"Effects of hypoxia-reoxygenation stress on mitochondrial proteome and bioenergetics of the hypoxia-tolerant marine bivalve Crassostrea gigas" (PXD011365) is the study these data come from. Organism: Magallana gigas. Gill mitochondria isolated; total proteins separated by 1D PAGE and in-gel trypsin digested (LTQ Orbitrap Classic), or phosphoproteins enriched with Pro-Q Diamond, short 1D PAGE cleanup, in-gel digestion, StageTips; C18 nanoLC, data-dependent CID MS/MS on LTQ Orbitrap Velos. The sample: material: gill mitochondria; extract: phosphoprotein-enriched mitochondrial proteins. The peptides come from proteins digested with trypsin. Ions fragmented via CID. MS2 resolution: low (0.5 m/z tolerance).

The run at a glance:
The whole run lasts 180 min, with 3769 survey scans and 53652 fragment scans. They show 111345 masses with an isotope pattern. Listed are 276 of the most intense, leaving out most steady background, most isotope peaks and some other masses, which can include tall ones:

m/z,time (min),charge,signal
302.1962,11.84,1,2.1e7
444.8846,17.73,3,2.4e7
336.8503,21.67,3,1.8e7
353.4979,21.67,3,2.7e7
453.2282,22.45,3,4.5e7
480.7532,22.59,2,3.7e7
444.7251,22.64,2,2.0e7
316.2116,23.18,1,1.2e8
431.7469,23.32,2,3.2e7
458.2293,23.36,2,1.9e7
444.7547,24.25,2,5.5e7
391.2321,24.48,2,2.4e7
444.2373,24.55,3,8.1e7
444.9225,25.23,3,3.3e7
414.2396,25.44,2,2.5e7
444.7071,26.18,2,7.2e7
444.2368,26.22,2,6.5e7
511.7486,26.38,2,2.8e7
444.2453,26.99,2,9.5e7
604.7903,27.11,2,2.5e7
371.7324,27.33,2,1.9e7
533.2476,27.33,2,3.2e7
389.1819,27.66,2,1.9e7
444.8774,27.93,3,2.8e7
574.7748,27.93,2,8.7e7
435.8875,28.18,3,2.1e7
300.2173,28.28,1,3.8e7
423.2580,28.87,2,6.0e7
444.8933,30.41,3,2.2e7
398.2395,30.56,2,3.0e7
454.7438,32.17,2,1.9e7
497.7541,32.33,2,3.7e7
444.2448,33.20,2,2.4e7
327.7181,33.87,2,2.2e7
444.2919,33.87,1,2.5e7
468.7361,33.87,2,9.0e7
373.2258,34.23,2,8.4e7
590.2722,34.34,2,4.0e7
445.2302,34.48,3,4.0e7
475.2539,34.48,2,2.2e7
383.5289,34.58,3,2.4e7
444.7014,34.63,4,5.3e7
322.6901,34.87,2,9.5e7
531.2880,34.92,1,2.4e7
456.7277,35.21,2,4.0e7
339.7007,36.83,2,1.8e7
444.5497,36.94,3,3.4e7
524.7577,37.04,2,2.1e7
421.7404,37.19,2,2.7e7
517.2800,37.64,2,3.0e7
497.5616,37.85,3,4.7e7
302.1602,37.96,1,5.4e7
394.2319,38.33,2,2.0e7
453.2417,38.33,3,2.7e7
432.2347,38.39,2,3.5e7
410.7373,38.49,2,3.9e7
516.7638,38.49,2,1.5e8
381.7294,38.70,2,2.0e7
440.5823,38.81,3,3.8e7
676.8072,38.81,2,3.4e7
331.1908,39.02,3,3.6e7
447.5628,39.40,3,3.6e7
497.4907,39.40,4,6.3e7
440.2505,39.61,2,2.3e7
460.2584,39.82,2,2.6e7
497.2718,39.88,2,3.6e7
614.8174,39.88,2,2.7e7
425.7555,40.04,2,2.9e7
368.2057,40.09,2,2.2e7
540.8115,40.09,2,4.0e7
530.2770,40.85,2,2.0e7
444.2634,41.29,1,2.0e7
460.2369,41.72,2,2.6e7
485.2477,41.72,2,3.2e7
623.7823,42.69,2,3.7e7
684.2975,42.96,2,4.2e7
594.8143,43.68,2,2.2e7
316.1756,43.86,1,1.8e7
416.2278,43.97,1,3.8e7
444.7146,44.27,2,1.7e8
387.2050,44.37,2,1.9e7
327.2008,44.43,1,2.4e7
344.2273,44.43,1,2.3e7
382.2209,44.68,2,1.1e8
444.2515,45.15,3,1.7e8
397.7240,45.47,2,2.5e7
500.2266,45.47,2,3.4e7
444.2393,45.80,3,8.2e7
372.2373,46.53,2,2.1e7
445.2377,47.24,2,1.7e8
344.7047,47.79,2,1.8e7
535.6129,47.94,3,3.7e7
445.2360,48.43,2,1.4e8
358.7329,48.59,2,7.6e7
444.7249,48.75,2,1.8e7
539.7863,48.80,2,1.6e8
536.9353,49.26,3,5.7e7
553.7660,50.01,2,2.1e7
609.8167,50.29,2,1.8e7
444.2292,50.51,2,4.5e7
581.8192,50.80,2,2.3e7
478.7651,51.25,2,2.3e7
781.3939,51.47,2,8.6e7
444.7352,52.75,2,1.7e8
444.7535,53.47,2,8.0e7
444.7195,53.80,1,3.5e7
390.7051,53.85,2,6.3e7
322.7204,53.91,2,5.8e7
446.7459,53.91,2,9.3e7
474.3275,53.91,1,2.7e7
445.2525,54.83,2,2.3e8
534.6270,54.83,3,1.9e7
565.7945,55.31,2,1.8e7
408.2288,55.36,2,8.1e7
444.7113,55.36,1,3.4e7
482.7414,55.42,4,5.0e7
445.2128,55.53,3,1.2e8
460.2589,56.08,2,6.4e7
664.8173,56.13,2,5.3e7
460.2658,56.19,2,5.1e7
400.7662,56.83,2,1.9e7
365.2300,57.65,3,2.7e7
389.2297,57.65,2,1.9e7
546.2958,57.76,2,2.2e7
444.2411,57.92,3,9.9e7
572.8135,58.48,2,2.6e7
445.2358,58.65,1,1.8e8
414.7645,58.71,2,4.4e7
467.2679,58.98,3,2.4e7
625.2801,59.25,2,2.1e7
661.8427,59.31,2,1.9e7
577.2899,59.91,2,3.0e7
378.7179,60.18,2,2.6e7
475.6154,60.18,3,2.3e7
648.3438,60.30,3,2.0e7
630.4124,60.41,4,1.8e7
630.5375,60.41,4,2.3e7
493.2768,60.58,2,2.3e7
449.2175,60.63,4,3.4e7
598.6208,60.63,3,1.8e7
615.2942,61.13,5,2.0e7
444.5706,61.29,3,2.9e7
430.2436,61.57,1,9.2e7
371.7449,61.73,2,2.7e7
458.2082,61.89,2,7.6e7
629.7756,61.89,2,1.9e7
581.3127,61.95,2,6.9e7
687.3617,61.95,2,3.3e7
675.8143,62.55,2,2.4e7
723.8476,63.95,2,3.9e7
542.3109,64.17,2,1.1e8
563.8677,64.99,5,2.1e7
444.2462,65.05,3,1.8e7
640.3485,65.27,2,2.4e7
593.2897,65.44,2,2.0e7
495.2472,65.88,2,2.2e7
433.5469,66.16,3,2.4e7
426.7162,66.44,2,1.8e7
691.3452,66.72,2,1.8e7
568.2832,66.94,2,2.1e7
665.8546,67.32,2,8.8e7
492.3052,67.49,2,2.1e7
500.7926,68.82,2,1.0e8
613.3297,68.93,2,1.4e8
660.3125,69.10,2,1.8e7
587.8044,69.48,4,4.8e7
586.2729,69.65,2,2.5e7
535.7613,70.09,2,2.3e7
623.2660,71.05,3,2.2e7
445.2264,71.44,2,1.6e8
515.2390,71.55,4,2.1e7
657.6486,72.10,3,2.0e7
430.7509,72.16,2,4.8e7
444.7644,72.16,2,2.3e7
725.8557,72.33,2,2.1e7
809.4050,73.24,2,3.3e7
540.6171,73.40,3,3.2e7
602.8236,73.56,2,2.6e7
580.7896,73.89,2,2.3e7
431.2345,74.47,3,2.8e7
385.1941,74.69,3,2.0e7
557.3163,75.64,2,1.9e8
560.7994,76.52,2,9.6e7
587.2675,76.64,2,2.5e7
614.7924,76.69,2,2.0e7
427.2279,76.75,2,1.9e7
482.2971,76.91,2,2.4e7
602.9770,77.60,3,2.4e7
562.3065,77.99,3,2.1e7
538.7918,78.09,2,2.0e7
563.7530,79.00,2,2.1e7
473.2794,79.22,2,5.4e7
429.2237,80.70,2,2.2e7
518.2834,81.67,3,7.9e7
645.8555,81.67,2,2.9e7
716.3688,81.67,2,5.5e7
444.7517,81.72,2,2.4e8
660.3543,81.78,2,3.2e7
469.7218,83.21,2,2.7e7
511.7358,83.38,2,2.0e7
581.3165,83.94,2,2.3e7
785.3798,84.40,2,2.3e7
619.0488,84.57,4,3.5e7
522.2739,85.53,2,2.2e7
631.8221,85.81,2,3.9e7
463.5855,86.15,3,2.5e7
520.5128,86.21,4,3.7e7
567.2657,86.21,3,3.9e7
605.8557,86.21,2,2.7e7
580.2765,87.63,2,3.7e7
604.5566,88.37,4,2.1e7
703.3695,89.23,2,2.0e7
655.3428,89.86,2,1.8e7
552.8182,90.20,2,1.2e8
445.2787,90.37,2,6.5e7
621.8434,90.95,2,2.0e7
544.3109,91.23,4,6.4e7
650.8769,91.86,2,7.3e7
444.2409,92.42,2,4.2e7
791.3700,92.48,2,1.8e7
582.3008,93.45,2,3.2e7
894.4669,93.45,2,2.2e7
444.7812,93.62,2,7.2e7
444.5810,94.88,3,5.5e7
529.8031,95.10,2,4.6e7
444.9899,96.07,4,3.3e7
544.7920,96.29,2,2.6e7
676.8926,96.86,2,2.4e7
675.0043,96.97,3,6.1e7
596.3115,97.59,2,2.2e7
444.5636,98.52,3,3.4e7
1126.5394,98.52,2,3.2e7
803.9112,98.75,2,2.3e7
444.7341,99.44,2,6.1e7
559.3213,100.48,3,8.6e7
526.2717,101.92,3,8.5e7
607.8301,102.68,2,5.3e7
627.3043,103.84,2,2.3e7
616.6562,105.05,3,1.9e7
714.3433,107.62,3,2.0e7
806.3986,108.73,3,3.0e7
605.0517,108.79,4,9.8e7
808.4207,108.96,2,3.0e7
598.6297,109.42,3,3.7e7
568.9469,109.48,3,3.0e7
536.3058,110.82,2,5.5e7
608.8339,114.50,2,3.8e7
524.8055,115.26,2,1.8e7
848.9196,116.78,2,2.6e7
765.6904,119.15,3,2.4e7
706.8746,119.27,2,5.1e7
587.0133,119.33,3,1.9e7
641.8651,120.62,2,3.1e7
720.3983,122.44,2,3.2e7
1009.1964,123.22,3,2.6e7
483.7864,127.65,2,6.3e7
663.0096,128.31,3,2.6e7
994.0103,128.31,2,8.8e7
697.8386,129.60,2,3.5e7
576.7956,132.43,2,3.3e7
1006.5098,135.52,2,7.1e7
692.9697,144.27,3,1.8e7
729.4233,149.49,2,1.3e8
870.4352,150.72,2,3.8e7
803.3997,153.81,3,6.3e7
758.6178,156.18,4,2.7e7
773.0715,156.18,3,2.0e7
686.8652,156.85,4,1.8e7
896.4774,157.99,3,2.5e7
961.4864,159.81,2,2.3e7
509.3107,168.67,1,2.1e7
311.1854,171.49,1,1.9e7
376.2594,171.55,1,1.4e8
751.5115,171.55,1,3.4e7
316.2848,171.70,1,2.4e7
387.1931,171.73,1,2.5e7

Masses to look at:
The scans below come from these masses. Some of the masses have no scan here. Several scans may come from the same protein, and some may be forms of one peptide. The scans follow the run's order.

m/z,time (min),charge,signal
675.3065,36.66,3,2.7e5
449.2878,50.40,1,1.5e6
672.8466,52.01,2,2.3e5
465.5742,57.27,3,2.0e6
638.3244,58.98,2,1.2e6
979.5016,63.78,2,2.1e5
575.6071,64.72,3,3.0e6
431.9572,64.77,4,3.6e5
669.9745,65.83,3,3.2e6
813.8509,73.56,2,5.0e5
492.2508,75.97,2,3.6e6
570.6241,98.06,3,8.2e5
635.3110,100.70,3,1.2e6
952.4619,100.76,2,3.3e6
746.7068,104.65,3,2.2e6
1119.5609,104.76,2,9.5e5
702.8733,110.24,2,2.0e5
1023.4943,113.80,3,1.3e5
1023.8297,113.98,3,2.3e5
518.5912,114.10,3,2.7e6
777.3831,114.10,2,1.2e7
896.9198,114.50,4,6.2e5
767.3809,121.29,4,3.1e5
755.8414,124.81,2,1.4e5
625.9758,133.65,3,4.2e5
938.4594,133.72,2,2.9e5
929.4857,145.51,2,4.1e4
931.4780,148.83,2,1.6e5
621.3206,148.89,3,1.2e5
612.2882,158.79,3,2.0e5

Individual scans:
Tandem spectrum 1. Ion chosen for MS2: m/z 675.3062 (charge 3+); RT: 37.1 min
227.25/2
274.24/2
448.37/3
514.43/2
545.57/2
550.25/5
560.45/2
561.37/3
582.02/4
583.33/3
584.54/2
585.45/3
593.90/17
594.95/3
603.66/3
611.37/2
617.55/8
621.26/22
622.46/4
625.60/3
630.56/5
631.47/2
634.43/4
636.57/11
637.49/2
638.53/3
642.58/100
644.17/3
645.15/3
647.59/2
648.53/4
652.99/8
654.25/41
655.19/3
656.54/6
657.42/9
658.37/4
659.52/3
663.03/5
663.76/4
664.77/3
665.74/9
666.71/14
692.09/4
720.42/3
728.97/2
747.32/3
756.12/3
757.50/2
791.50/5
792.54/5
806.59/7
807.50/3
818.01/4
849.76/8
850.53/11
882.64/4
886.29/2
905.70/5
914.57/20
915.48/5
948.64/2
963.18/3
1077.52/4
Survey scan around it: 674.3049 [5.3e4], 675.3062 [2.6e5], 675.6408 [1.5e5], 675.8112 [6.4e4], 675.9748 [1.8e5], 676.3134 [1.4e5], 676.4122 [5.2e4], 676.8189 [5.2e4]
Rank 1: VPESTQDEM(ox)EAAVASC(cam)KR (very strong)
Protein: methylmalonate-semialdehyde dehydrogenase (CoA acylating) (CGI_10016140, K1R252, Magallana gigas)
Assigned peaks:
mz,ion
550.25,y4
617.55,b11++
621.26,y5
634.43,y11++
636.57,y17-H2O+++
642.58,y17+++ or b6
720.42,y6
757.50,b7
791.50,y7
806.59,y14++
886.29,b8
914.57,y16++
963.18,y17++

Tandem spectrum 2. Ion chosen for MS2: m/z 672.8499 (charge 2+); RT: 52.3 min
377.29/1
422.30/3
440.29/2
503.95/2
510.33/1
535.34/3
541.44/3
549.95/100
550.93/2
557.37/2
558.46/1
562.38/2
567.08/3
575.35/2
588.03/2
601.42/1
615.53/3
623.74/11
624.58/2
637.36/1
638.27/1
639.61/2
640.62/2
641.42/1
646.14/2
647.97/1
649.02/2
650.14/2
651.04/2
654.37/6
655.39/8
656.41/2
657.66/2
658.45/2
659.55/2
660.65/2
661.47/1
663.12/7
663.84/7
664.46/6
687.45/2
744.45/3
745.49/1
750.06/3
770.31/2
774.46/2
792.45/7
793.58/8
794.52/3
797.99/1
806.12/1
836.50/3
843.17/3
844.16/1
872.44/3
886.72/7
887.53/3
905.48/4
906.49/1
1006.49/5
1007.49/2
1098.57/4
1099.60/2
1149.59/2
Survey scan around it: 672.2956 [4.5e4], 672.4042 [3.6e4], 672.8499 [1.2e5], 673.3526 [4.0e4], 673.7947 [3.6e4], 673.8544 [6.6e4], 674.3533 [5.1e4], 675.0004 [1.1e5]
Rank 1: VFPEQGPVNTTR (very strong)
Protein: Protoporphyrinogen oxidase (CGI_10006854, K1PMP3, Magallana gigas)
Assigned peaks:
mz,ion
549.95,y10++
623.74,y11++
658.45,b6
663.84,precursor-H2O++
687.45,y6
744.45,y7
745.49,y7 iso1
836.50,b8-H2O
872.44,y8
1098.57,y10
1099.60,y10 iso1

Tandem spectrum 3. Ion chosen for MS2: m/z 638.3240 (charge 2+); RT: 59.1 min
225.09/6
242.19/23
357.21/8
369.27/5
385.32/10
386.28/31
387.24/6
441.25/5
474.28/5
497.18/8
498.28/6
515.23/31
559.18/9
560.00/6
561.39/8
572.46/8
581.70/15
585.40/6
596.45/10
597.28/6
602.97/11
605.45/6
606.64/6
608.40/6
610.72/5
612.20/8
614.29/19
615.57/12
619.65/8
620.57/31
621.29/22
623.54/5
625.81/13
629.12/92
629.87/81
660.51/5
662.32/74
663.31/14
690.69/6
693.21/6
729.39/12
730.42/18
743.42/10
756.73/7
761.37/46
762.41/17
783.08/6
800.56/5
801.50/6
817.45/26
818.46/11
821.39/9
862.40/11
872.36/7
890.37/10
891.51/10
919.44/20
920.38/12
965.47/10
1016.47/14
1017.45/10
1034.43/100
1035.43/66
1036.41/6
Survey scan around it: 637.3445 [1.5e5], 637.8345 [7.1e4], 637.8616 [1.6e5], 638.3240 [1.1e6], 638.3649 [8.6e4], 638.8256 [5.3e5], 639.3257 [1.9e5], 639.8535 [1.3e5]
Rank 1: LQDGTVFEGGPR (strong)
Protein: Protoporphyrinogen oxidase (CGI_10006854, K1PMP3, Magallana gigas)
Assigned peaks:
mz,ion
225.09,b2-NH3
242.19,b2
357.21,b3
369.27,y4-NH3
386.28,y4
387.24,y4 iso1
497.18,b5-H2O
515.23,y5 or b5
581.70,y11++
614.29,b6
629.12,precursor-H2O++
662.32,y6
663.31,y6 iso1
743.42,b7-H2O or y7-H2O
761.37,y7
762.41,y7 iso1
862.40,y8
872.36,b8-H2O
890.37,b8
919.44,y9
920.38,y9 iso1
1016.47,y10-H2O
1034.43,y10
1035.43,y10 iso1

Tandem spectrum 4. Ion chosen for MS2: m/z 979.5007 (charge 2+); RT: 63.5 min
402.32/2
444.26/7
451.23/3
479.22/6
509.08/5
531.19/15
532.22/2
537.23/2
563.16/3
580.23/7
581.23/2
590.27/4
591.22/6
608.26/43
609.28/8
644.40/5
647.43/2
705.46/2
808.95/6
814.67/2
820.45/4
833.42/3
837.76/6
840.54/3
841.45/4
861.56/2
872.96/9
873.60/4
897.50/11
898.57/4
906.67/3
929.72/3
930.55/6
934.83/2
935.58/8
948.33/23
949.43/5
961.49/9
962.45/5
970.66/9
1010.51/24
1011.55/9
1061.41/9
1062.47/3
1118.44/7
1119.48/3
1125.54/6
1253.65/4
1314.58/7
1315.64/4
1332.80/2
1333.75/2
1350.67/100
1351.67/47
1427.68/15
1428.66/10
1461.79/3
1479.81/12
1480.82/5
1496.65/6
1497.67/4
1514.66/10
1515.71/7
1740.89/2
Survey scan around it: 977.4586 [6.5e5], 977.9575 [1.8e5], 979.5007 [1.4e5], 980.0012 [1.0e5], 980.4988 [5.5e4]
Rank 1: VNAGHEPGADLGPVISPEAK (very strong)
Protein: methylmalonate-semialdehyde dehydrogenase (CoA acylating) (CGI_10016140, K1R252, Magallana gigas)
Assigned peaks:
mz,ion
444.26,y4
451.23,a5
479.22,b5
531.19,y5
532.22,y5 iso1
563.16,y11++
580.23,a6
590.27,b6-H2O
591.22,b6-NH3
608.26,b6
609.28,b6 iso1
644.40,y6
808.95,y16++
833.42,b9
840.54,y8
872.96,y18++
897.50,y9
898.57,y9 iso1
948.33,b10
949.43,b10 iso1
970.66,precursor-H2O++
1010.51,y10
1011.55,y10 iso1
1061.41,b11
1062.47,b11 iso1
1118.44,b12
1119.48,b12 iso1
1125.54,y11
1253.65,y13
1314.58,b14
1315.64,b14 iso1
1332.80,y14-H2O
1333.75,y14-H2O iso1
1350.67,y14
1351.67,y14 iso1
1427.68,b15
1428.66,b15 iso1
1461.79,y15-H2O
1479.81,y15
1480.82,y15 iso1
1496.65,b16-H2O
1514.66,b16
1515.71,b16 iso1
1740.89,b18

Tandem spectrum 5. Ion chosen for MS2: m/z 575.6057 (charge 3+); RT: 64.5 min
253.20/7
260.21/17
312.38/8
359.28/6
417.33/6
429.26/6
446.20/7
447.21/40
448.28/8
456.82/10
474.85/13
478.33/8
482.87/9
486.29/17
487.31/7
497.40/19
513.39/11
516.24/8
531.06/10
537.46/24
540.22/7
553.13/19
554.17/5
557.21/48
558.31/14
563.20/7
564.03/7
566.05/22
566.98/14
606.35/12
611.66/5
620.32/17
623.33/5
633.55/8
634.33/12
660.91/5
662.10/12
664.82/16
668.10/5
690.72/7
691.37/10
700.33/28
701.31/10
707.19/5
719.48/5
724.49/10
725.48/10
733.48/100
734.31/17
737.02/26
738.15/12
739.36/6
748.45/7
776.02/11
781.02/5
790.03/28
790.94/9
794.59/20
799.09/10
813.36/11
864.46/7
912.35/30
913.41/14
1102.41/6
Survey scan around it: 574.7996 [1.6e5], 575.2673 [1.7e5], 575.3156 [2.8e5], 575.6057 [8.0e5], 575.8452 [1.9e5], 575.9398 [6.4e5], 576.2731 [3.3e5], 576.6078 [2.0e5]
Rank 1: HDSVNFIC(pam)DHPEIK (strong)
Protein: methylmalonate-semialdehyde dehydrogenase (CoA acylating) (CGI_10016140, K1R252, Magallana gigas)
Assigned peaks:
mz,ion
253.20,b2
260.21,y2
456.82,y7++
486.29,y4
487.31,y4 iso1
513.39,y8++
553.13,b5
554.17,b5 iso1
606.35,y5-NH3
620.32,b10++
623.33,y5
700.33,b6
701.31,b6 iso1
724.49,b12-H2O++
733.48,b12++
737.02,y12++
790.03,b13++
794.59,y13++
813.36,b7
912.35,y7
913.41,y7 iso1
1102.41,b9

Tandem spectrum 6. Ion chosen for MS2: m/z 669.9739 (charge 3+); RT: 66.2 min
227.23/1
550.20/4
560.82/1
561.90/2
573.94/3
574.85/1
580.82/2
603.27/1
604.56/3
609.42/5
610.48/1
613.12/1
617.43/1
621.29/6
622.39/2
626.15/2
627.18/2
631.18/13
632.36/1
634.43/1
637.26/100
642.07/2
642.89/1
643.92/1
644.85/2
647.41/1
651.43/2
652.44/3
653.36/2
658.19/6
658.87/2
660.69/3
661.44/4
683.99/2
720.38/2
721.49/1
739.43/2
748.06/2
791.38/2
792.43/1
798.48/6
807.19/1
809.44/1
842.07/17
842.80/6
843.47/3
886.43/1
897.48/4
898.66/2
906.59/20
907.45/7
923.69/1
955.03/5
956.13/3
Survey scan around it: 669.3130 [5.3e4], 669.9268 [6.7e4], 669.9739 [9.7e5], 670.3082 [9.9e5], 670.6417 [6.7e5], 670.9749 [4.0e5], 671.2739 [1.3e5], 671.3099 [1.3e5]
Against scan 1, this peptide measures about 16.00 Da lighter. Shared peaks include that scan's y4, y5, y6 and y7. Moved by the same mass, divided by the ion's charge: that scan's b11++ to 609.42, y14++ to 798.48, y16++ to 906.59, y17++ to 955.03.
Rank 1: VPESTQDEMEAAVASC(cam)KR (very strong)
Protein: methylmalonate-semialdehyde dehydrogenase (CoA acylating) (CGI_10016140, K1R252, Magallana gigas)
Assigned peaks:
mz,ion
550.20,y4
573.94,b10++
609.42,b11++
621.29,y5
622.39,y5 iso1
631.18,y17-H2O+++
637.26,y17+++
683.99,y12++
720.38,y6
721.49,y6 iso1
748.06,y13++
791.38,y7
792.43,y7 iso1
798.48,y14++
842.07,y15++
906.59,y16++
955.03,y17++

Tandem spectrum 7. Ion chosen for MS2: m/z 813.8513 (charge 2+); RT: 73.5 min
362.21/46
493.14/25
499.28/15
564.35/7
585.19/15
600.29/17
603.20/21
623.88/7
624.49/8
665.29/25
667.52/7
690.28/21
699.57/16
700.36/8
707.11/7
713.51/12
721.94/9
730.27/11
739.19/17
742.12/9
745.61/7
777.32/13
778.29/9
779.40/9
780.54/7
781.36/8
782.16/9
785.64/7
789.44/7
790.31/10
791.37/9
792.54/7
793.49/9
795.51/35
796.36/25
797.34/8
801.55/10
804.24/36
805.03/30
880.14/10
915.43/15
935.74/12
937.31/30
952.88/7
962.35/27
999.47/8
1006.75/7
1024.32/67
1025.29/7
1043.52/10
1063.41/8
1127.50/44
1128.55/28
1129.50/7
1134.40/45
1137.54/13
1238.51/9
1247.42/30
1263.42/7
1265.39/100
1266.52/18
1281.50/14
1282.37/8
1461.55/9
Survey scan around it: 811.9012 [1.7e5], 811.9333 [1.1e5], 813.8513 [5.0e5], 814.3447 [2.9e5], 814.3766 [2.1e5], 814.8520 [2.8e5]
Rank 1: SDDATLSGSQTAMPVM(ox) (very strong)
Protein: methylmalonate-semialdehyde dehydrogenase (CoA acylating) (CGI_10016140, K1R252, Magallana gigas)
Assigned peaks:
mz,ion
362.21,y3
493.14,y4
564.35,y5
585.19,b6-H2O
603.20,b6
665.29,y6
690.28,b7
793.49,y7
937.31,y9
962.35,b10
1024.32,y10
1025.29,y10 iso1
1063.41,b11
1134.40,b12
1137.54,y11
1238.51,y12
1247.42,b13-H2O
1265.39,b13
1266.52,b13 iso1
1461.55,b15

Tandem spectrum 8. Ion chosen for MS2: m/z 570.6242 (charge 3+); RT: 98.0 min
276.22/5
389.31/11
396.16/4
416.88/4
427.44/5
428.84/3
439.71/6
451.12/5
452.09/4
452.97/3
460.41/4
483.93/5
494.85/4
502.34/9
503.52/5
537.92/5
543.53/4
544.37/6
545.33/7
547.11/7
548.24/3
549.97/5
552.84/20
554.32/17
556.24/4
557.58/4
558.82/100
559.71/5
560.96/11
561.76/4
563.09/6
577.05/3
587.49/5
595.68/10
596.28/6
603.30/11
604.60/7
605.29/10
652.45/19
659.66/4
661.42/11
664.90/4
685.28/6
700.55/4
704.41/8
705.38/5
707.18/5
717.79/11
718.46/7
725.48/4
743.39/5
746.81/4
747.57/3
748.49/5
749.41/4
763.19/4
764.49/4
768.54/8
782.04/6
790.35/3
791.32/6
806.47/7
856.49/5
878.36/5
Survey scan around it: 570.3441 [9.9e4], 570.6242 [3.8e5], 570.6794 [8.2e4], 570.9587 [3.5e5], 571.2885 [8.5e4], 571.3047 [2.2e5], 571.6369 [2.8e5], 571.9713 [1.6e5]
Rank 1: RAFDDWSQTTILTR (very strong)
Protein: methylmalonate-semialdehyde dehydrogenase (CoA acylating) (CGI_10016140, K1R252, Magallana gigas)
Assigned peaks:
mz,ion
276.22,y2
389.31,y3
439.71,b7++
502.34,y4
554.32,b9++
595.68,b10-H2O++
603.30,y5
605.29,b5
652.45,b11-H2O++
661.42,b11++
704.41,y6
717.79,b12++
768.54,b13++ or y13-H2O++
791.32,b6
878.36,b7

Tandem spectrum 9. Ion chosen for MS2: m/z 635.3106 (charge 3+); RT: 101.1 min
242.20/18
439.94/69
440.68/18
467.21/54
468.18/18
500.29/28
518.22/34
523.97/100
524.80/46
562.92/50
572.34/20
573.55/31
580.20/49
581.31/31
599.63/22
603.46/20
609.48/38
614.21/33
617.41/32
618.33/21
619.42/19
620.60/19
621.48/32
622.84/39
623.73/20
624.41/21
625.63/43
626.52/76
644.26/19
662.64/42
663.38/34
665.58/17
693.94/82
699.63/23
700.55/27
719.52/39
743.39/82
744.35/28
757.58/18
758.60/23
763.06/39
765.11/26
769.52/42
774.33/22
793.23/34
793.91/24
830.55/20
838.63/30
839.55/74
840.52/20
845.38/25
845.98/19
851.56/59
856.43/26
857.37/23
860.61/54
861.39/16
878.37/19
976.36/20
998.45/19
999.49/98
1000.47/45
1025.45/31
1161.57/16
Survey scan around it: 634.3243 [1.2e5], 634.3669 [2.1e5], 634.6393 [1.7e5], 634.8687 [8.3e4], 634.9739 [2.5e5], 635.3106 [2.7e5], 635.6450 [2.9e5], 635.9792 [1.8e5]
Rank 1: AISFVGSDQAGQYIYER (very strong)
Protein: methylmalonate-semialdehyde dehydrogenase (CoA acylating) (CGI_10016140, K1R252, Magallana gigas)
Assigned peaks:
mz,ion
467.21,y3
468.18,y3 iso1
500.29,y8++ or b5-H2O
518.22,b5
572.34,b12-H2O++
580.20,y4
644.26,b7-H2O
662.64,b13++
665.58,y11++
693.94,y12++
719.52,b14++
743.39,y5
744.35,y5 iso1
856.43,b16-H2O++
860.61,y15++
976.36,b10
999.49,y8
1000.47,y8 iso1
1161.57,b12

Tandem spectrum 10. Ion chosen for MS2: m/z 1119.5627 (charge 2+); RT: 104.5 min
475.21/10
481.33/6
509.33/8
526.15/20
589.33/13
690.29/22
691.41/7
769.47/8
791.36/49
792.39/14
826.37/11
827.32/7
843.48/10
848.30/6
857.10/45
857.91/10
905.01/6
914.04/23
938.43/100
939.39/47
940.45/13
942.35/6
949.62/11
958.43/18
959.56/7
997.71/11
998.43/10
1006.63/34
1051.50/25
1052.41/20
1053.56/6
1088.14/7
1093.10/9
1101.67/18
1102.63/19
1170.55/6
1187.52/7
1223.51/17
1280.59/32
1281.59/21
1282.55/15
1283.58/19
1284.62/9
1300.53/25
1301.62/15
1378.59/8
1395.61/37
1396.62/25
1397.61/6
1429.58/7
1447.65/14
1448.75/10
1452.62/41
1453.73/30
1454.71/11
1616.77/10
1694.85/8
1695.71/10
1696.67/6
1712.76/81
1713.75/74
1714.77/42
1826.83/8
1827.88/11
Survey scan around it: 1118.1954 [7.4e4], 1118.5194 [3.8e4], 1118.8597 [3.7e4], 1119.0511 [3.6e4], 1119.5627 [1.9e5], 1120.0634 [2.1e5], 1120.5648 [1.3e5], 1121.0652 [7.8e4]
Rank 1: LINANPYGN(deam)GTAIFTTNGATAR (very strong)
Protein: methylmalonate-semialdehyde dehydrogenase (CoA acylating) (CGI_10016140, K1R252, Magallana gigas)
Assigned peaks:
mz,ion
475.21,y5
509.33,b5-NH3
526.15,b5
589.33,y6
690.29,y7
691.41,y7 iso1
769.47,b7-NH3
791.36,y8
792.39,y8 iso1
826.37,b8-NH3
827.32,b8-NH3 iso1
843.48,b8
857.10,y17++
905.01,y18-H2O++
914.04,y18++
938.43,y9
939.39,y9 iso1
949.62,y19++
958.43,b9
959.56,b9 iso1
998.43,b10-NH3
1006.63,y20++
1051.50,y10
1052.41,y10 iso1
1170.55,b12-NH3
1187.52,b12
1223.51,y12
1280.59,y13
1281.59,y13 iso1
1283.58,b13-NH3
1284.62,b13-NH3 iso1
1300.53,b13
1301.62,b13 iso1
1378.59,y14-NH3
1395.61,y14
1396.62,y14 iso1
1429.58,b14-H2O
1447.65,b14
1448.75,b14 iso1
1452.62,y15
1453.73,y15 iso1
1694.85,y17-H2O
1695.71,y17-NH3
1696.67,y17-NH3 iso1
1712.76,y17
1713.75,y17 iso1
1826.83,y18
1827.88,y18 iso1

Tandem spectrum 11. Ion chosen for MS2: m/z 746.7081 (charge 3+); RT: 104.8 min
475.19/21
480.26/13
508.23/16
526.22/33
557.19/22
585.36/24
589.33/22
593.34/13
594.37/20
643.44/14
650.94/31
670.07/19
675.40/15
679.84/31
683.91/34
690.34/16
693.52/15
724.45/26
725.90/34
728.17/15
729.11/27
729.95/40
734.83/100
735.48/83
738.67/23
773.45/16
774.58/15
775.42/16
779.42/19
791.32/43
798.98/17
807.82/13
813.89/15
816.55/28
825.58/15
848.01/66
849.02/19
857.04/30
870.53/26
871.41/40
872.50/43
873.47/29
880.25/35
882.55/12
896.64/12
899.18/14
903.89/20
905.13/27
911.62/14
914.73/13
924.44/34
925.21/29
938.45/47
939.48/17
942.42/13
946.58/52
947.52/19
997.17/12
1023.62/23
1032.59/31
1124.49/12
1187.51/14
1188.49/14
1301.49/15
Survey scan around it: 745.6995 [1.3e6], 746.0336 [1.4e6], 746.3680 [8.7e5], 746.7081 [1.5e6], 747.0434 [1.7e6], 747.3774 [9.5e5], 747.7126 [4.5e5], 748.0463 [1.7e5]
Same neutral mass as scan 10, in a different charge state and at about the same time. Shared peaks include scan 10's b5, b12, y5, y6, y7, y8, y9 and y17++.
Rank 1: LINANPYGN(deam)GTAIFTTNGATAR (moderate) / LIN(deam)ANPYGNGTAIFTTNGATAR (very weak) / LINAN(deam)PYGNGTAIFTTNGATAR (very weak)
The site of the modification is ambiguous.
Protein: methylmalonate-semialdehyde dehydrogenase (CoA acylating) (CGI_10016140, K1R252, Magallana gigas)
Assigned peaks (top candidate):
mz,ion
475.19,y5
508.23,b5-H2O or b10++
526.22,b5
585.36,b12-H2O++
589.33,y6
594.37,b12++
650.94,b13++
690.34,y7
724.45,b14++
791.32,y8
816.55,b16-H2O++
825.58,b16++
857.04,y17++
882.55,b17++
938.45,y9
939.48,y9 iso1
946.58,b19++
997.17,b20++
1023.62,b21-H2O++
1032.59,b21++
1187.51,b12

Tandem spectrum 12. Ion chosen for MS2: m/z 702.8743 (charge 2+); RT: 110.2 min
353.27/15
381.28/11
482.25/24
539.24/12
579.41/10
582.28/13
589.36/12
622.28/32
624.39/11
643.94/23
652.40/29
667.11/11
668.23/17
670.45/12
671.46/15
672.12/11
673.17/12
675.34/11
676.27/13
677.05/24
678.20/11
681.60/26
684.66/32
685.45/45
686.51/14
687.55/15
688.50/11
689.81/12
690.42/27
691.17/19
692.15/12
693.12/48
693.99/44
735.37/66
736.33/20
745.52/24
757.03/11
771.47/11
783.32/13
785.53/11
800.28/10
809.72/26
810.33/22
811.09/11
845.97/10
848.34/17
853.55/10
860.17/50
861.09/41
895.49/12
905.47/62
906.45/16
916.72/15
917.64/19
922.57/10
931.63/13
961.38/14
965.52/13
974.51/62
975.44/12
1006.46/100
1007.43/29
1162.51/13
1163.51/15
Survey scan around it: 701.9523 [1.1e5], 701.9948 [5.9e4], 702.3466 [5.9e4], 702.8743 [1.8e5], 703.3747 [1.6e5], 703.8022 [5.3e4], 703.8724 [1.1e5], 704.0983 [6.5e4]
Rank 1: EIGVTGIIC(cam)DSLK (very strong)
Protein: Protoporphyrinogen oxidase (CGI_10006854, K1PMP3, Magallana gigas)
Assigned peaks:
mz,ion
381.28,b4-H2O
482.25,b5-H2O
539.24,b6-H2O
622.28,y5
652.40,b7-H2O
670.45,b7
735.37,y6
736.33,y6 iso1
783.32,b8
848.34,y7
905.47,y8
906.45,y8 iso1
1006.46,y9
1007.43,y9 iso1
1162.51,y11

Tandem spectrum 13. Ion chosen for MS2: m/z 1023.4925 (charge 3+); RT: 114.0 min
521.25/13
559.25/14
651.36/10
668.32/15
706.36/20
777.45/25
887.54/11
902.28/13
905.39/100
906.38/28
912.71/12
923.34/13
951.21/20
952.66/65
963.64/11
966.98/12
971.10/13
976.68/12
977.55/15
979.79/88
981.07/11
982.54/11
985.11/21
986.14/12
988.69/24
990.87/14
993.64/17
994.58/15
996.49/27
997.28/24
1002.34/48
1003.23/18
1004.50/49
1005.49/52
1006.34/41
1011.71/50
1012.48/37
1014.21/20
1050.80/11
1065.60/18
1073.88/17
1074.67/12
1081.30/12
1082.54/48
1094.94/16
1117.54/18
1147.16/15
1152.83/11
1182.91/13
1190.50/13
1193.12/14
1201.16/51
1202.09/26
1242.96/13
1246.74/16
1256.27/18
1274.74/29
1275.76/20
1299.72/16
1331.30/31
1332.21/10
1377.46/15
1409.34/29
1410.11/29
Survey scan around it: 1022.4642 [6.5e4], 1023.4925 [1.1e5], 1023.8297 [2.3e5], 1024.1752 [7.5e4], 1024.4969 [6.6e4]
Rank 1: NHGVIM(ox)PDANKENC(cam)LNQLVGAAFGAAGQR (very strong)
Protein: methylmalonate-semialdehyde dehydrogenase (CoA acylating) (CGI_10016140, K1R252, Magallana gigas)
Assigned peaks:
mz,ion
521.25,b5
559.25,y6
668.32,b6
706.36,y7
777.45,y8
905.39,y10
906.38,y10 iso1
912.71,b16++
951.21,b9
976.68,b17++
1002.34,y19++
1004.50,y11
1065.60,b10
1082.54,b19++
1094.94,y21++
1117.54,y12
1152.83,y22++
1201.16,y23++
1246.74,b23-H2O++
1274.74,y24++
1331.30,y25++
1409.34,y27++

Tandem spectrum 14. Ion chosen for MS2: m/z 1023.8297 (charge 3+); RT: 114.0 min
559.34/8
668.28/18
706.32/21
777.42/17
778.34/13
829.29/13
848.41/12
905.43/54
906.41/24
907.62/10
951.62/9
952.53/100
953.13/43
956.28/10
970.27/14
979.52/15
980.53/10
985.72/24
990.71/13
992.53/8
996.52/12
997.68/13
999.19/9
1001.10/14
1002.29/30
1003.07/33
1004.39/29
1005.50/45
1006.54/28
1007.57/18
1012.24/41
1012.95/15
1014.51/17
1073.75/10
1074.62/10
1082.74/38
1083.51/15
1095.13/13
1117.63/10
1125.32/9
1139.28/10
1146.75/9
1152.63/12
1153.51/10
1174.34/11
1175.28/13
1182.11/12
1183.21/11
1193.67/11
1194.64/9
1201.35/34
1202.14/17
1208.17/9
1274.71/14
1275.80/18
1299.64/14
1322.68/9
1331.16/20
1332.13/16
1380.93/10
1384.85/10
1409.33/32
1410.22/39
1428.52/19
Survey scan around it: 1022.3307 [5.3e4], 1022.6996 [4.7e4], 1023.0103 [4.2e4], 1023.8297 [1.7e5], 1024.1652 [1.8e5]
Rank 1: NHGVIM(ox)PDANKENC(cam)LNQLVGAAFGAAGQR isolated at M+1 (very strong)
Protein: methylmalonate-semialdehyde dehydrogenase (CoA acylating) (CGI_10016140, K1R252, Magallana gigas)
Assigned peaks:
mz,ion
559.34,y6
668.28,b6
706.32,y7
777.42,y8
848.41,y9
905.43,y10
906.41,y10 iso1
1002.29,y19++
1004.39,y11
1082.74,b19++
1095.13,y21++
1117.63,y12
1146.75,b21++
1152.63,y22++
1182.11,b22++
1193.67,b11
1194.64,b11 iso1
1201.35,y23++
1274.71,y24++
1322.68,b12
1331.16,y25++
1380.93,y26++
1409.33,y27++

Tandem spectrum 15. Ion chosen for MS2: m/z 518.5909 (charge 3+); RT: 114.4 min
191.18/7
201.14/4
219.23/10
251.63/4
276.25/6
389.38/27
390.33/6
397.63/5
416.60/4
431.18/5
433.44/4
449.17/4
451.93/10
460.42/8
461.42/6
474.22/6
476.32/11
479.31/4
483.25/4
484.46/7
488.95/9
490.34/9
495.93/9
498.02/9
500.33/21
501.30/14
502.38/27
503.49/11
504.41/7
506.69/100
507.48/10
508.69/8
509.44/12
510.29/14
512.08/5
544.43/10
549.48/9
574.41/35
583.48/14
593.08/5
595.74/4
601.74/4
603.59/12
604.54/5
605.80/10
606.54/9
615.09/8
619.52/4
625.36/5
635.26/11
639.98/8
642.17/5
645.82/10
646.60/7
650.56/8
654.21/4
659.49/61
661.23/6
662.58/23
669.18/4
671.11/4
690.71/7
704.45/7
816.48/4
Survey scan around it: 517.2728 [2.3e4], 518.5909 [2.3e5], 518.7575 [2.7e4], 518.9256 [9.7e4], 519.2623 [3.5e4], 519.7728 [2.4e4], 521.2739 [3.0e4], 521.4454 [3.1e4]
Compared with scan 8, the neutral mass is about 156.10 Da lighter. Recurring here: scan 8's y2, y3, y4 and y5. Moved by the same mass, divided by the ion's charge: scan 8's b5 to 449.17 (b4 here), b6 to 635.26 (b5 here), b9++ to 476.32 (b8++ here), b11++ to 583.48 (b10++ here), b12++ to 639.98 (b11++ here).
Rank 1: AFDDWSQTTILTR (very strong)
Protein: methylmalonate-semialdehyde dehydrogenase (CoA acylating) (CGI_10016140, K1R252, Magallana gigas)
Assigned peaks:
mz,ion
191.18,a2
219.23,b2
276.25,y2
389.38,y3
390.33,y3 iso1
449.17,b4
460.42,y8++
476.32,b8++
484.46,y4-H2O
502.38,y4
503.49,y4 iso1
574.41,b10-H2O++
583.48,b10++
603.59,y5
604.54,y5 iso1
635.26,b5
639.98,b11++
659.49,y11-H2O++

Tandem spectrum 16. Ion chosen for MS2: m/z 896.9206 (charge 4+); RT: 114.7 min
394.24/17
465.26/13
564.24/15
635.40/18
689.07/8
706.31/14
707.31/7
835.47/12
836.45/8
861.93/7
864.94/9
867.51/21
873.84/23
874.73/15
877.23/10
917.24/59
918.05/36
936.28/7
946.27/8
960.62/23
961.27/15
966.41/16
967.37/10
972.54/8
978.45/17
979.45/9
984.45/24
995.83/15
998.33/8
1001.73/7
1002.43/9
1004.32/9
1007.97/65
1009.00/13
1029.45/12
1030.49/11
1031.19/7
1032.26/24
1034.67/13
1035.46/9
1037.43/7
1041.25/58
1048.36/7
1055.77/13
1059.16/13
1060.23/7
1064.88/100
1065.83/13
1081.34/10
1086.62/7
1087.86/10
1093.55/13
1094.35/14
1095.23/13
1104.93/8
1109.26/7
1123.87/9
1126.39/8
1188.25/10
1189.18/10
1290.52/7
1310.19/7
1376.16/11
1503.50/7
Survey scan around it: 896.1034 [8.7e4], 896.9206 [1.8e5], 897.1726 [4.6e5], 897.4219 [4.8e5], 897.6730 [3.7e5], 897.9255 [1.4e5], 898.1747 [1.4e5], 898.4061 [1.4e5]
Rank 1: WIDVHDPATNEVVTRVPESTQDEMEAAVASC(cam)K (very strong)
Protein: methylmalonate-semialdehyde dehydrogenase (CoA acylating) (CGI_10016140, K1R252, Magallana gigas)
Assigned peaks:
mz,ion
394.24,y3
465.26,y4
564.24,y5
635.40,y6
706.31,y7
707.31,y7 iso1
835.47,y8
836.45,y8 iso1
867.51,b15++
877.23,y16++
917.24,b16++
960.62,b25+++
966.41,y9
967.37,y9 iso1
984.45,b26+++
1004.32,y18++
1007.97,b27+++
1041.25,b28+++
1064.88,b29+++ or b19-H2O++
1104.93,y20++
1123.87,b20++
1188.25,b21++
1310.19,b23++

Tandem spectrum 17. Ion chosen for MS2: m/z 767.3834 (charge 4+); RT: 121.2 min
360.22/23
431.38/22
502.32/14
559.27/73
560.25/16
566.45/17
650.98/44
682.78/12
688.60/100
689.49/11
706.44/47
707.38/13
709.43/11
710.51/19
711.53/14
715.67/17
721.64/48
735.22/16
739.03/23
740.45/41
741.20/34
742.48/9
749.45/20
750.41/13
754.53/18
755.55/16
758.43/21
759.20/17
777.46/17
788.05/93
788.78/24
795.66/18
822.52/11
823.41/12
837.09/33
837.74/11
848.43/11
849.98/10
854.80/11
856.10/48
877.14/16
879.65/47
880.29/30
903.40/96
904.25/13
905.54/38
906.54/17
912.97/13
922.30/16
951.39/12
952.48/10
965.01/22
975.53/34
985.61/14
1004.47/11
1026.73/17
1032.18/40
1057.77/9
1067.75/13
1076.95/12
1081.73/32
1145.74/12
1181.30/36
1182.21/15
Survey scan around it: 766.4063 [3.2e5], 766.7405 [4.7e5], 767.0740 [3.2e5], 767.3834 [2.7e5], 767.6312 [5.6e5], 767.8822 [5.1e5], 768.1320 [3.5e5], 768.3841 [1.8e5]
Compared with scan 13, the neutral mass is about 1.95 Da lighter. Recurring here: that scan's y6, y7, y8, y10 and y11.
Rank 1: NHGVIMPDANKENC(pam)LNQLVGAAFGAAGQR (weak)
Protein: methylmalonate-semialdehyde dehydrogenase (CoA acylating) (CGI_10016140, K1R252, Magallana gigas), if the peptide is right
Assigned peaks:
mz,ion
360.22,y3
431.38,y4
502.32,y5
559.27,y6
560.25,y6 iso1
650.98,b17+++
688.60,b18+++
706.44,y7
707.38,y7 iso1
721.64,b19+++
740.45,b20+++
749.45,b7
750.41,b7 iso1
777.46,y8
788.05,b22+++
837.09,b23+++
848.43,y9
854.80,b15++
856.10,b24+++
879.65,b25+++
903.40,b26+++
905.54,y10
906.54,y10 iso1
975.53,b17++
1004.47,y11
1032.18,b18++
1081.73,b19++
1145.74,b21++
1181.30,b22++

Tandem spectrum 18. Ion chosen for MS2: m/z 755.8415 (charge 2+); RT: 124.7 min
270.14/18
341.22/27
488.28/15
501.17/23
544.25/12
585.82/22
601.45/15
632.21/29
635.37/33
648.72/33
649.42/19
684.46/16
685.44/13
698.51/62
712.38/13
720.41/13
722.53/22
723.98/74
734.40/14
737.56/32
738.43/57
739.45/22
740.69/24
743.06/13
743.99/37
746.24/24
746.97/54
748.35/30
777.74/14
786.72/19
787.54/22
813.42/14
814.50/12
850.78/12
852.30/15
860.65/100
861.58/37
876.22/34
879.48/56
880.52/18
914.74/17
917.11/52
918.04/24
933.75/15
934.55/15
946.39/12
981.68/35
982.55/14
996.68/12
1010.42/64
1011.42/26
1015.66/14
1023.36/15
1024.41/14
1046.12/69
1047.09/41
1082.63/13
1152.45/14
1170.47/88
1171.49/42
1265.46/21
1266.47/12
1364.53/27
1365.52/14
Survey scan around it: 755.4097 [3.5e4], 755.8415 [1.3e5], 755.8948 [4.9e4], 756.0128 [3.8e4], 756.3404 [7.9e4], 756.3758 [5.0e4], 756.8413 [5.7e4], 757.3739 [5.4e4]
Rank 1: DPGAC(cam)MMLM(ox)ELVK (very strong)
Protein: methylmalonate-semialdehyde dehydrogenase (CoA acylating) (CGI_10016140, K1R252, Magallana gigas)
Assigned peaks:
mz,ion
270.14,b3
341.22,y3-H2O or b4
488.28,y4
501.17,b5
585.82,y9++
632.21,b6
635.37,y5
698.51,y12++
746.97,precursor-H2O++
748.35,y6
876.22,b8
879.48,y7
880.52,y7 iso1
1010.42,y8
1011.42,y8 iso1
1023.36,b9
1152.45,b10 or y9-H2O
1170.47,y9
1171.49,y9 iso1
1265.46,b11
1266.47,b11 iso1
1364.53,b12
1365.52,b12 iso1

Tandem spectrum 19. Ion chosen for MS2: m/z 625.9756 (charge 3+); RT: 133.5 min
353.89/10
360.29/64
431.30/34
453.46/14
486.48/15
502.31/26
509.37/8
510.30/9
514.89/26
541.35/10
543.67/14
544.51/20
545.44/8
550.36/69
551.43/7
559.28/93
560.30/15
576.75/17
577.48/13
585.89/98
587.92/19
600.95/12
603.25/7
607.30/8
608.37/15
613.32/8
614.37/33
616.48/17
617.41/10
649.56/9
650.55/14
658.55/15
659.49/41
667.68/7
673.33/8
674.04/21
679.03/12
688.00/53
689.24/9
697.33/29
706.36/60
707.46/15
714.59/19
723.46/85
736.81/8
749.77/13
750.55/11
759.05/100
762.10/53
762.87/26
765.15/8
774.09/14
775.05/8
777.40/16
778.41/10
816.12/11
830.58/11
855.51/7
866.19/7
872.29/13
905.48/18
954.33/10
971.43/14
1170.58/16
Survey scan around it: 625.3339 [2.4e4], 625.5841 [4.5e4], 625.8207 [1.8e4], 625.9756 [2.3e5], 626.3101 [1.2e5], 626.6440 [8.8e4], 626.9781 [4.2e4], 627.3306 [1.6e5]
Against scan 13, the neutral mass is about 1192.55 Da lighter. Shared peaks include that scan's y6, y7, y8 and y10.
Rank 1: ENC(cam)LNQLVGAAFGAAGQR (very strong)
Protein: methylmalonate-semialdehyde dehydrogenase (CoA acylating) (CGI_10016140, K1R252, Magallana gigas)
Assigned peaks:
mz,ion
353.89,y7++
360.29,y3
431.30,y4
453.46,y10++
502.31,y5
514.89,b9++
541.35,y6-H2O or b10-H2O++
550.36,b10++
559.28,y6
560.30,y6 iso1
576.75,b11-H2O++
585.89,b11++
603.25,a5
650.55,b12-H2O++
659.49,b12++
679.03,b13-H2O++
688.00,b13++
706.36,y7
707.46,y7 iso1
714.59,b14-H2O++
723.46,b14++
759.05,b15++
777.40,y8
778.41,y8 iso1
855.51,b7-NH3
905.48,y10
971.43,b8
1170.58,b11

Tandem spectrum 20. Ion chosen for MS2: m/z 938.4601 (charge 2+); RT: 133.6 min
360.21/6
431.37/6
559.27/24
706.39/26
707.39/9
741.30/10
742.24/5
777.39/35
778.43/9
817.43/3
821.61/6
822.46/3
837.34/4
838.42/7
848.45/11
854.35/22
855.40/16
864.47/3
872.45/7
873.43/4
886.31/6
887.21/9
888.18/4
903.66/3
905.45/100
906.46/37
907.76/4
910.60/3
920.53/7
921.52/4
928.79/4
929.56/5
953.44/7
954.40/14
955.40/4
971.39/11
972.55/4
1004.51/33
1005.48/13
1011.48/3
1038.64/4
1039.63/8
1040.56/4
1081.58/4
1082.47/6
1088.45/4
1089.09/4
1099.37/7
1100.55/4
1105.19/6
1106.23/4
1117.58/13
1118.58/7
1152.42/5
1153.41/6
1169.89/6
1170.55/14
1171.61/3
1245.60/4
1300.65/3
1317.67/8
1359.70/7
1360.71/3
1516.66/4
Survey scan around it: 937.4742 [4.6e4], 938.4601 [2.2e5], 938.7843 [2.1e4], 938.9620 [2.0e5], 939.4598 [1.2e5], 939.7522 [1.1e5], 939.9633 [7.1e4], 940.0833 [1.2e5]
The same neutral mass as scan 19, at another charge and at about the same time. The peaks in common include that scan's b8, b11, y3, y4, y6, y7, y8 and y10.
Rank 1: ENC(cam)LNQLVGAAFGAAGQR (very strong)
Protein: methylmalonate-semialdehyde dehydrogenase (CoA acylating) (CGI_10016140, K1R252, Magallana gigas)
Assigned peaks:
mz,ion
360.21,y3
431.37,y4
559.27,y6
706.39,y7
707.39,y7 iso1
741.30,b6-H2O
777.39,y8
778.43,y8 iso1
848.45,y9
854.35,b7-H2O
872.45,b7
873.43,b7 iso1
905.45,y10
906.46,y10 iso1
929.56,precursor-H2O++
953.44,b8-H2O
954.40,b8-NH3
955.40,b8-NH3 iso1
971.39,b8
972.55,b8 iso1
1004.51,y11
1005.48,y11 iso1
1011.48,b9-NH3
1081.58,b10-H2O
1082.47,b10-NH3
1099.37,b10
1117.58,y12
1118.58,y12 iso1
1170.55,b11
1171.61,b11 iso1
1245.60,y13
1300.65,b12-NH3
1317.67,b12
1359.70,y14
1360.71,y14 iso1
1516.66,b15

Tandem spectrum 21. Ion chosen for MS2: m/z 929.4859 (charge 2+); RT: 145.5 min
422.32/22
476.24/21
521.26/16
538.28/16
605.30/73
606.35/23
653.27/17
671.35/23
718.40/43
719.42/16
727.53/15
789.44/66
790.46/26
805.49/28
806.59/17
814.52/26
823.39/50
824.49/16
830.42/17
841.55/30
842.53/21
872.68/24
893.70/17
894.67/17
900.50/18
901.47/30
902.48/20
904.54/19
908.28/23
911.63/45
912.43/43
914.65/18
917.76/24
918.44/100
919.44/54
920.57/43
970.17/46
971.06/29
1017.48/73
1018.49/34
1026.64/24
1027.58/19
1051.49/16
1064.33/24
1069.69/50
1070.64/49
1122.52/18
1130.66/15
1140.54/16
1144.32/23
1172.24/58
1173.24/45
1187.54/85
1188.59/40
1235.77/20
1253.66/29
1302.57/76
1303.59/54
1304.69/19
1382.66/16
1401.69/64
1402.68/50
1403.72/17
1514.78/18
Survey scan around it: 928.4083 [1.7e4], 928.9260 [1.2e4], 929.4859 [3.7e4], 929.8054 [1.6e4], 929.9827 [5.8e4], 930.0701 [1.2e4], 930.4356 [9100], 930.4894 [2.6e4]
Rank 1: GTGQIVDGLVEALEQNSK (strong)
Protein: Protoporphyrinogen oxidase (CGI_10006854, K1PMP3, Magallana gigas)
Assigned peaks:
mz,ion
476.24,y4
538.28,b6-H2O
605.30,y5
606.35,y5 iso1
653.27,b7-H2O
671.35,b7
718.40,y6
719.42,y6 iso1
789.44,y7
790.46,y7 iso1
823.39,b9-H2O
824.49,b9-H2O iso1
841.55,b9 or y16-H2O++
918.44,y8
919.44,y8 iso1
1017.48,y9
1018.49,y9 iso1
1051.49,b11-H2O
1069.69,b11
1122.52,b12-H2O
1130.66,y10
1140.54,b12
1187.54,y11
1188.59,y11 iso1
1253.66,b13
1302.57,y12
1303.59,y12 iso1
1382.66,b14
1401.69,y13
1402.68,y13 iso1
1514.78,y14

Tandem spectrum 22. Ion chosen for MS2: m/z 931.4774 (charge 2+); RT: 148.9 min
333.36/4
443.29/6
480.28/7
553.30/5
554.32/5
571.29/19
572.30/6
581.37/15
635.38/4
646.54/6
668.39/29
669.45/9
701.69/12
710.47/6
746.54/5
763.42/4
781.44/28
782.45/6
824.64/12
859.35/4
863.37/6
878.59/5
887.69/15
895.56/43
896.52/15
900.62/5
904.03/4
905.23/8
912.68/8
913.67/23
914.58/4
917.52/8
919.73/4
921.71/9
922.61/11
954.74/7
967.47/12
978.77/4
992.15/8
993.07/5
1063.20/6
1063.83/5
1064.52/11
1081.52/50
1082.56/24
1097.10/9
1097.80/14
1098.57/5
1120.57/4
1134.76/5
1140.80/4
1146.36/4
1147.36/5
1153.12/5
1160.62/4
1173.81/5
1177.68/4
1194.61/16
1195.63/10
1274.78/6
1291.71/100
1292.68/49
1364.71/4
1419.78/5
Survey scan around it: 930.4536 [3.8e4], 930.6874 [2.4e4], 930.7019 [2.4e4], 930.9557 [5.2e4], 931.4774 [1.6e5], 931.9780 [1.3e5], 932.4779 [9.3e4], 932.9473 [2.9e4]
Rank 1: VDLDQPIWNLSTFTGR (very strong)
Protein: Sidoreflexin (A0A8W8LF19, Magallana gigas)
Assigned peaks:
mz,ion
333.36,y3
443.29,b4
480.28,y4
553.30,b5-H2O
554.32,b5-NH3
571.29,b5
572.30,b5 iso1
581.37,y5
646.54,y11++
668.39,y6 or b6
710.47,y12++
781.44,y7 or b7
824.64,y14++
895.56,y8
896.52,y8 iso1
922.61,precursor-H2O++
967.47,b8
1064.52,b9-NH3 or y9-NH3
1081.52,y9
1082.56,y9 iso1
1194.61,y10 or b10
1291.71,y11
1292.68,y11 iso1
1364.71,b12-H2O
1419.78,y12

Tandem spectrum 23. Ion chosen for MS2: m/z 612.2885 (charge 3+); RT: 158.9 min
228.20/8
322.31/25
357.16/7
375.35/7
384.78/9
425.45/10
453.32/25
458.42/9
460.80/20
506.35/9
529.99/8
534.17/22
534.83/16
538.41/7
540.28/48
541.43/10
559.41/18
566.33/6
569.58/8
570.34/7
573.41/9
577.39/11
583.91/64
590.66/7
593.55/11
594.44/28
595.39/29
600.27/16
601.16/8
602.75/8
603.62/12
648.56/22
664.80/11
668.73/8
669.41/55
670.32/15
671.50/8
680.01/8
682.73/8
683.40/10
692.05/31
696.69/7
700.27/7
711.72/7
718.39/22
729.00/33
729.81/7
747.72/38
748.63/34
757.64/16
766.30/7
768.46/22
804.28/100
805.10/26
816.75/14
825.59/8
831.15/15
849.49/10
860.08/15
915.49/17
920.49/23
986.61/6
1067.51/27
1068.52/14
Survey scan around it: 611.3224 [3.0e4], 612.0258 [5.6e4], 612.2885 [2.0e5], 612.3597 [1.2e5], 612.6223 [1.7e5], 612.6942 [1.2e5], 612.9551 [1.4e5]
Rank 1: FGSSPEIMAFVESMFR (very strong)
Protein: Protoporphyrinogen oxidase (CGI_10006854, K1PMP3, Magallana gigas)
Assigned peaks:
mz,ion
322.31,y2
384.78,y6++
425.45,b8++
453.32,y3
458.42,y7++
460.80,b9++
540.28,y4
541.43,y4 iso1
559.41,y9++
583.91,b11++
648.56,b12++
669.41,y5
670.32,y5 iso1
692.05,b13++
718.39,b7
729.00,y12++
757.64,b14++
768.46,y6
831.15,b15++
849.49,b8
915.49,y7
920.49,b9
986.61,y8
1067.51,b10
1068.52,b10 iso1

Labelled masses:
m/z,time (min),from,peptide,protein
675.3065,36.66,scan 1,VPESTQDEM(ox)EAAVASC(cam)KR,methylmalonate-semialdehyde dehydrogenase (CoA acylating) (K1R252)
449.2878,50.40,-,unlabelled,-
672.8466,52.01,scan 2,VFPEQGPVNTTR,Protoporphyrinogen oxidase (K1PMP3)
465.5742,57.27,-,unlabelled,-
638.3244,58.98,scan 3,LQDGTVFEGGPR,Protoporphyrinogen oxidase (K1PMP3)
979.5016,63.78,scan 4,VNAGHEPGADLGPVISPEAK,methylmalonate-semialdehyde dehydrogenase (CoA acylating) (K1R252)
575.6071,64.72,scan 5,HDSVNFIC(pam)DHPEIK,methylmalonate-semialdehyde dehydrogenase (CoA acylating) (K1R252)
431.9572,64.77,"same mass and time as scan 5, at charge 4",HDSVNFIC(pam)DHPEIK,methylmalonate-semialdehyde dehydrogenase (CoA acylating) (K1R252)
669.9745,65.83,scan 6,VPESTQDEMEAAVASC(cam)KR,methylmalonate-semialdehyde dehydrogenase (CoA acylating) (K1R252)
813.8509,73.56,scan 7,SDDATLSGSQTAMPVM(ox),methylmalonate-semialdehyde dehydrogenase (CoA acylating) (K1R252)
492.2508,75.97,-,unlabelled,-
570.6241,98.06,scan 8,RAFDDWSQTTILTR,methylmalonate-semialdehyde dehydrogenase (CoA acylating) (K1R252)
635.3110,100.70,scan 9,AISFVGSDQAGQYIYER,methylmalonate-semialdehyde dehydrogenase (CoA acylating) (K1R252)
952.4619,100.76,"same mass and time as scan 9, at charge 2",AISFVGSDQAGQYIYER,methylmalonate-semialdehyde dehydrogenase (CoA acylating) (K1R252)
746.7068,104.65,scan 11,LINANPYGN(deam)GTAIFTTNGATAR (site uncertain),methylmalonate-semialdehyde dehydrogenase (CoA acylating) (K1R252)
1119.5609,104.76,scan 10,LINANPYGN(deam)GTAIFTTNGATAR,methylmalonate-semialdehyde dehydrogenase (CoA acylating) (K1R252)
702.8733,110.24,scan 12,EIGVTGIIC(cam)DSLK,Protoporphyrinogen oxidase (K1PMP3)
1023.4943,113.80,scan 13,NHGVIM(ox)PDANKENC(cam)LNQLVGAAFGAAGQR,methylmalonate-semialdehyde dehydrogenase (CoA acylating) (K1R252)
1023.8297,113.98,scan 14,NHGVIM(ox)PDANKENC(cam)LNQLVGAAFGAAGQR isolated at M+1,methylmalonate-semialdehyde dehydrogenase (CoA acylating) (K1R252)
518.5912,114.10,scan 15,AFDDWSQTTILTR,methylmalonate-semialdehyde dehydrogenase (CoA acylating) (K1R252)
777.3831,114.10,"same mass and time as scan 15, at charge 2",AFDDWSQTTILTR,methylmalonate-semialdehyde dehydrogenase (CoA acylating) (K1R252)
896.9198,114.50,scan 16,WIDVHDPATNEVVTRVPESTQDEMEAAVASC(cam)K,methylmalonate-semialdehyde dehydrogenase (CoA acylating) (K1R252)
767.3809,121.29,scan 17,NHGVIMPDANKENC(pam)LNQLVGAAFGAAGQR (uncertain),"methylmalonate-semialdehyde dehydrogenase (CoA acylating) (K1R252), if the peptide is right"
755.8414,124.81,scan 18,DPGAC(cam)MMLM(ox)ELVK,methylmalonate-semialdehyde dehydrogenase (CoA acylating) (K1R252)
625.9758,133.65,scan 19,ENC(cam)LNQLVGAAFGAAGQR,methylmalonate-semialdehyde dehydrogenase (CoA acylating) (K1R252)
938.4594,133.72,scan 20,ENC(cam)LNQLVGAAFGAAGQR,methylmalonate-semialdehyde dehydrogenase (CoA acylating) (K1R252)
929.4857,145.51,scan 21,GTGQIVDGLVEALEQNSK,Protoporphyrinogen oxidase (K1PMP3)
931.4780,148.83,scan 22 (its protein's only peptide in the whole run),VDLDQPIWNLSTFTGR,Sidoreflexin (A0A8W8LF19) (rests on one peptide)
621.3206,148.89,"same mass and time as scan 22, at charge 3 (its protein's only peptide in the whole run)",VDLDQPIWNLSTFTGR,Sidoreflexin (A0A8W8LF19) (rests on one peptide)
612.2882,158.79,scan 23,FGSSPEIMAFVESMFR,Protoporphyrinogen oxidase (K1PMP3)

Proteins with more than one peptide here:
- Scans 1, 4, 5, 6, 7, 8, 9, 10, 11, 13, 14, 15, 16, 18, 19 and 20: 12 peptides of methylmalonate-semialdehyde dehydrogenase (CoA acylating) (CGI_10016140, K1R252, Magallana gigas). These scans cover residues 47-92, 205-217, 233-263, 279-307, 336-355, 428-449 and 509-524 of its 525 residues. Scan 17 may belong here too.
- Scans 2, 3, 12, 21 and 23: 5 peptides of Protoporphyrinogen oxidase (CGI_10006854, K1PMP3, Magallana gigas). These scans cover residues 49-60, 146-161, 224-241, 362-373 and 462-474 of its 487 residues.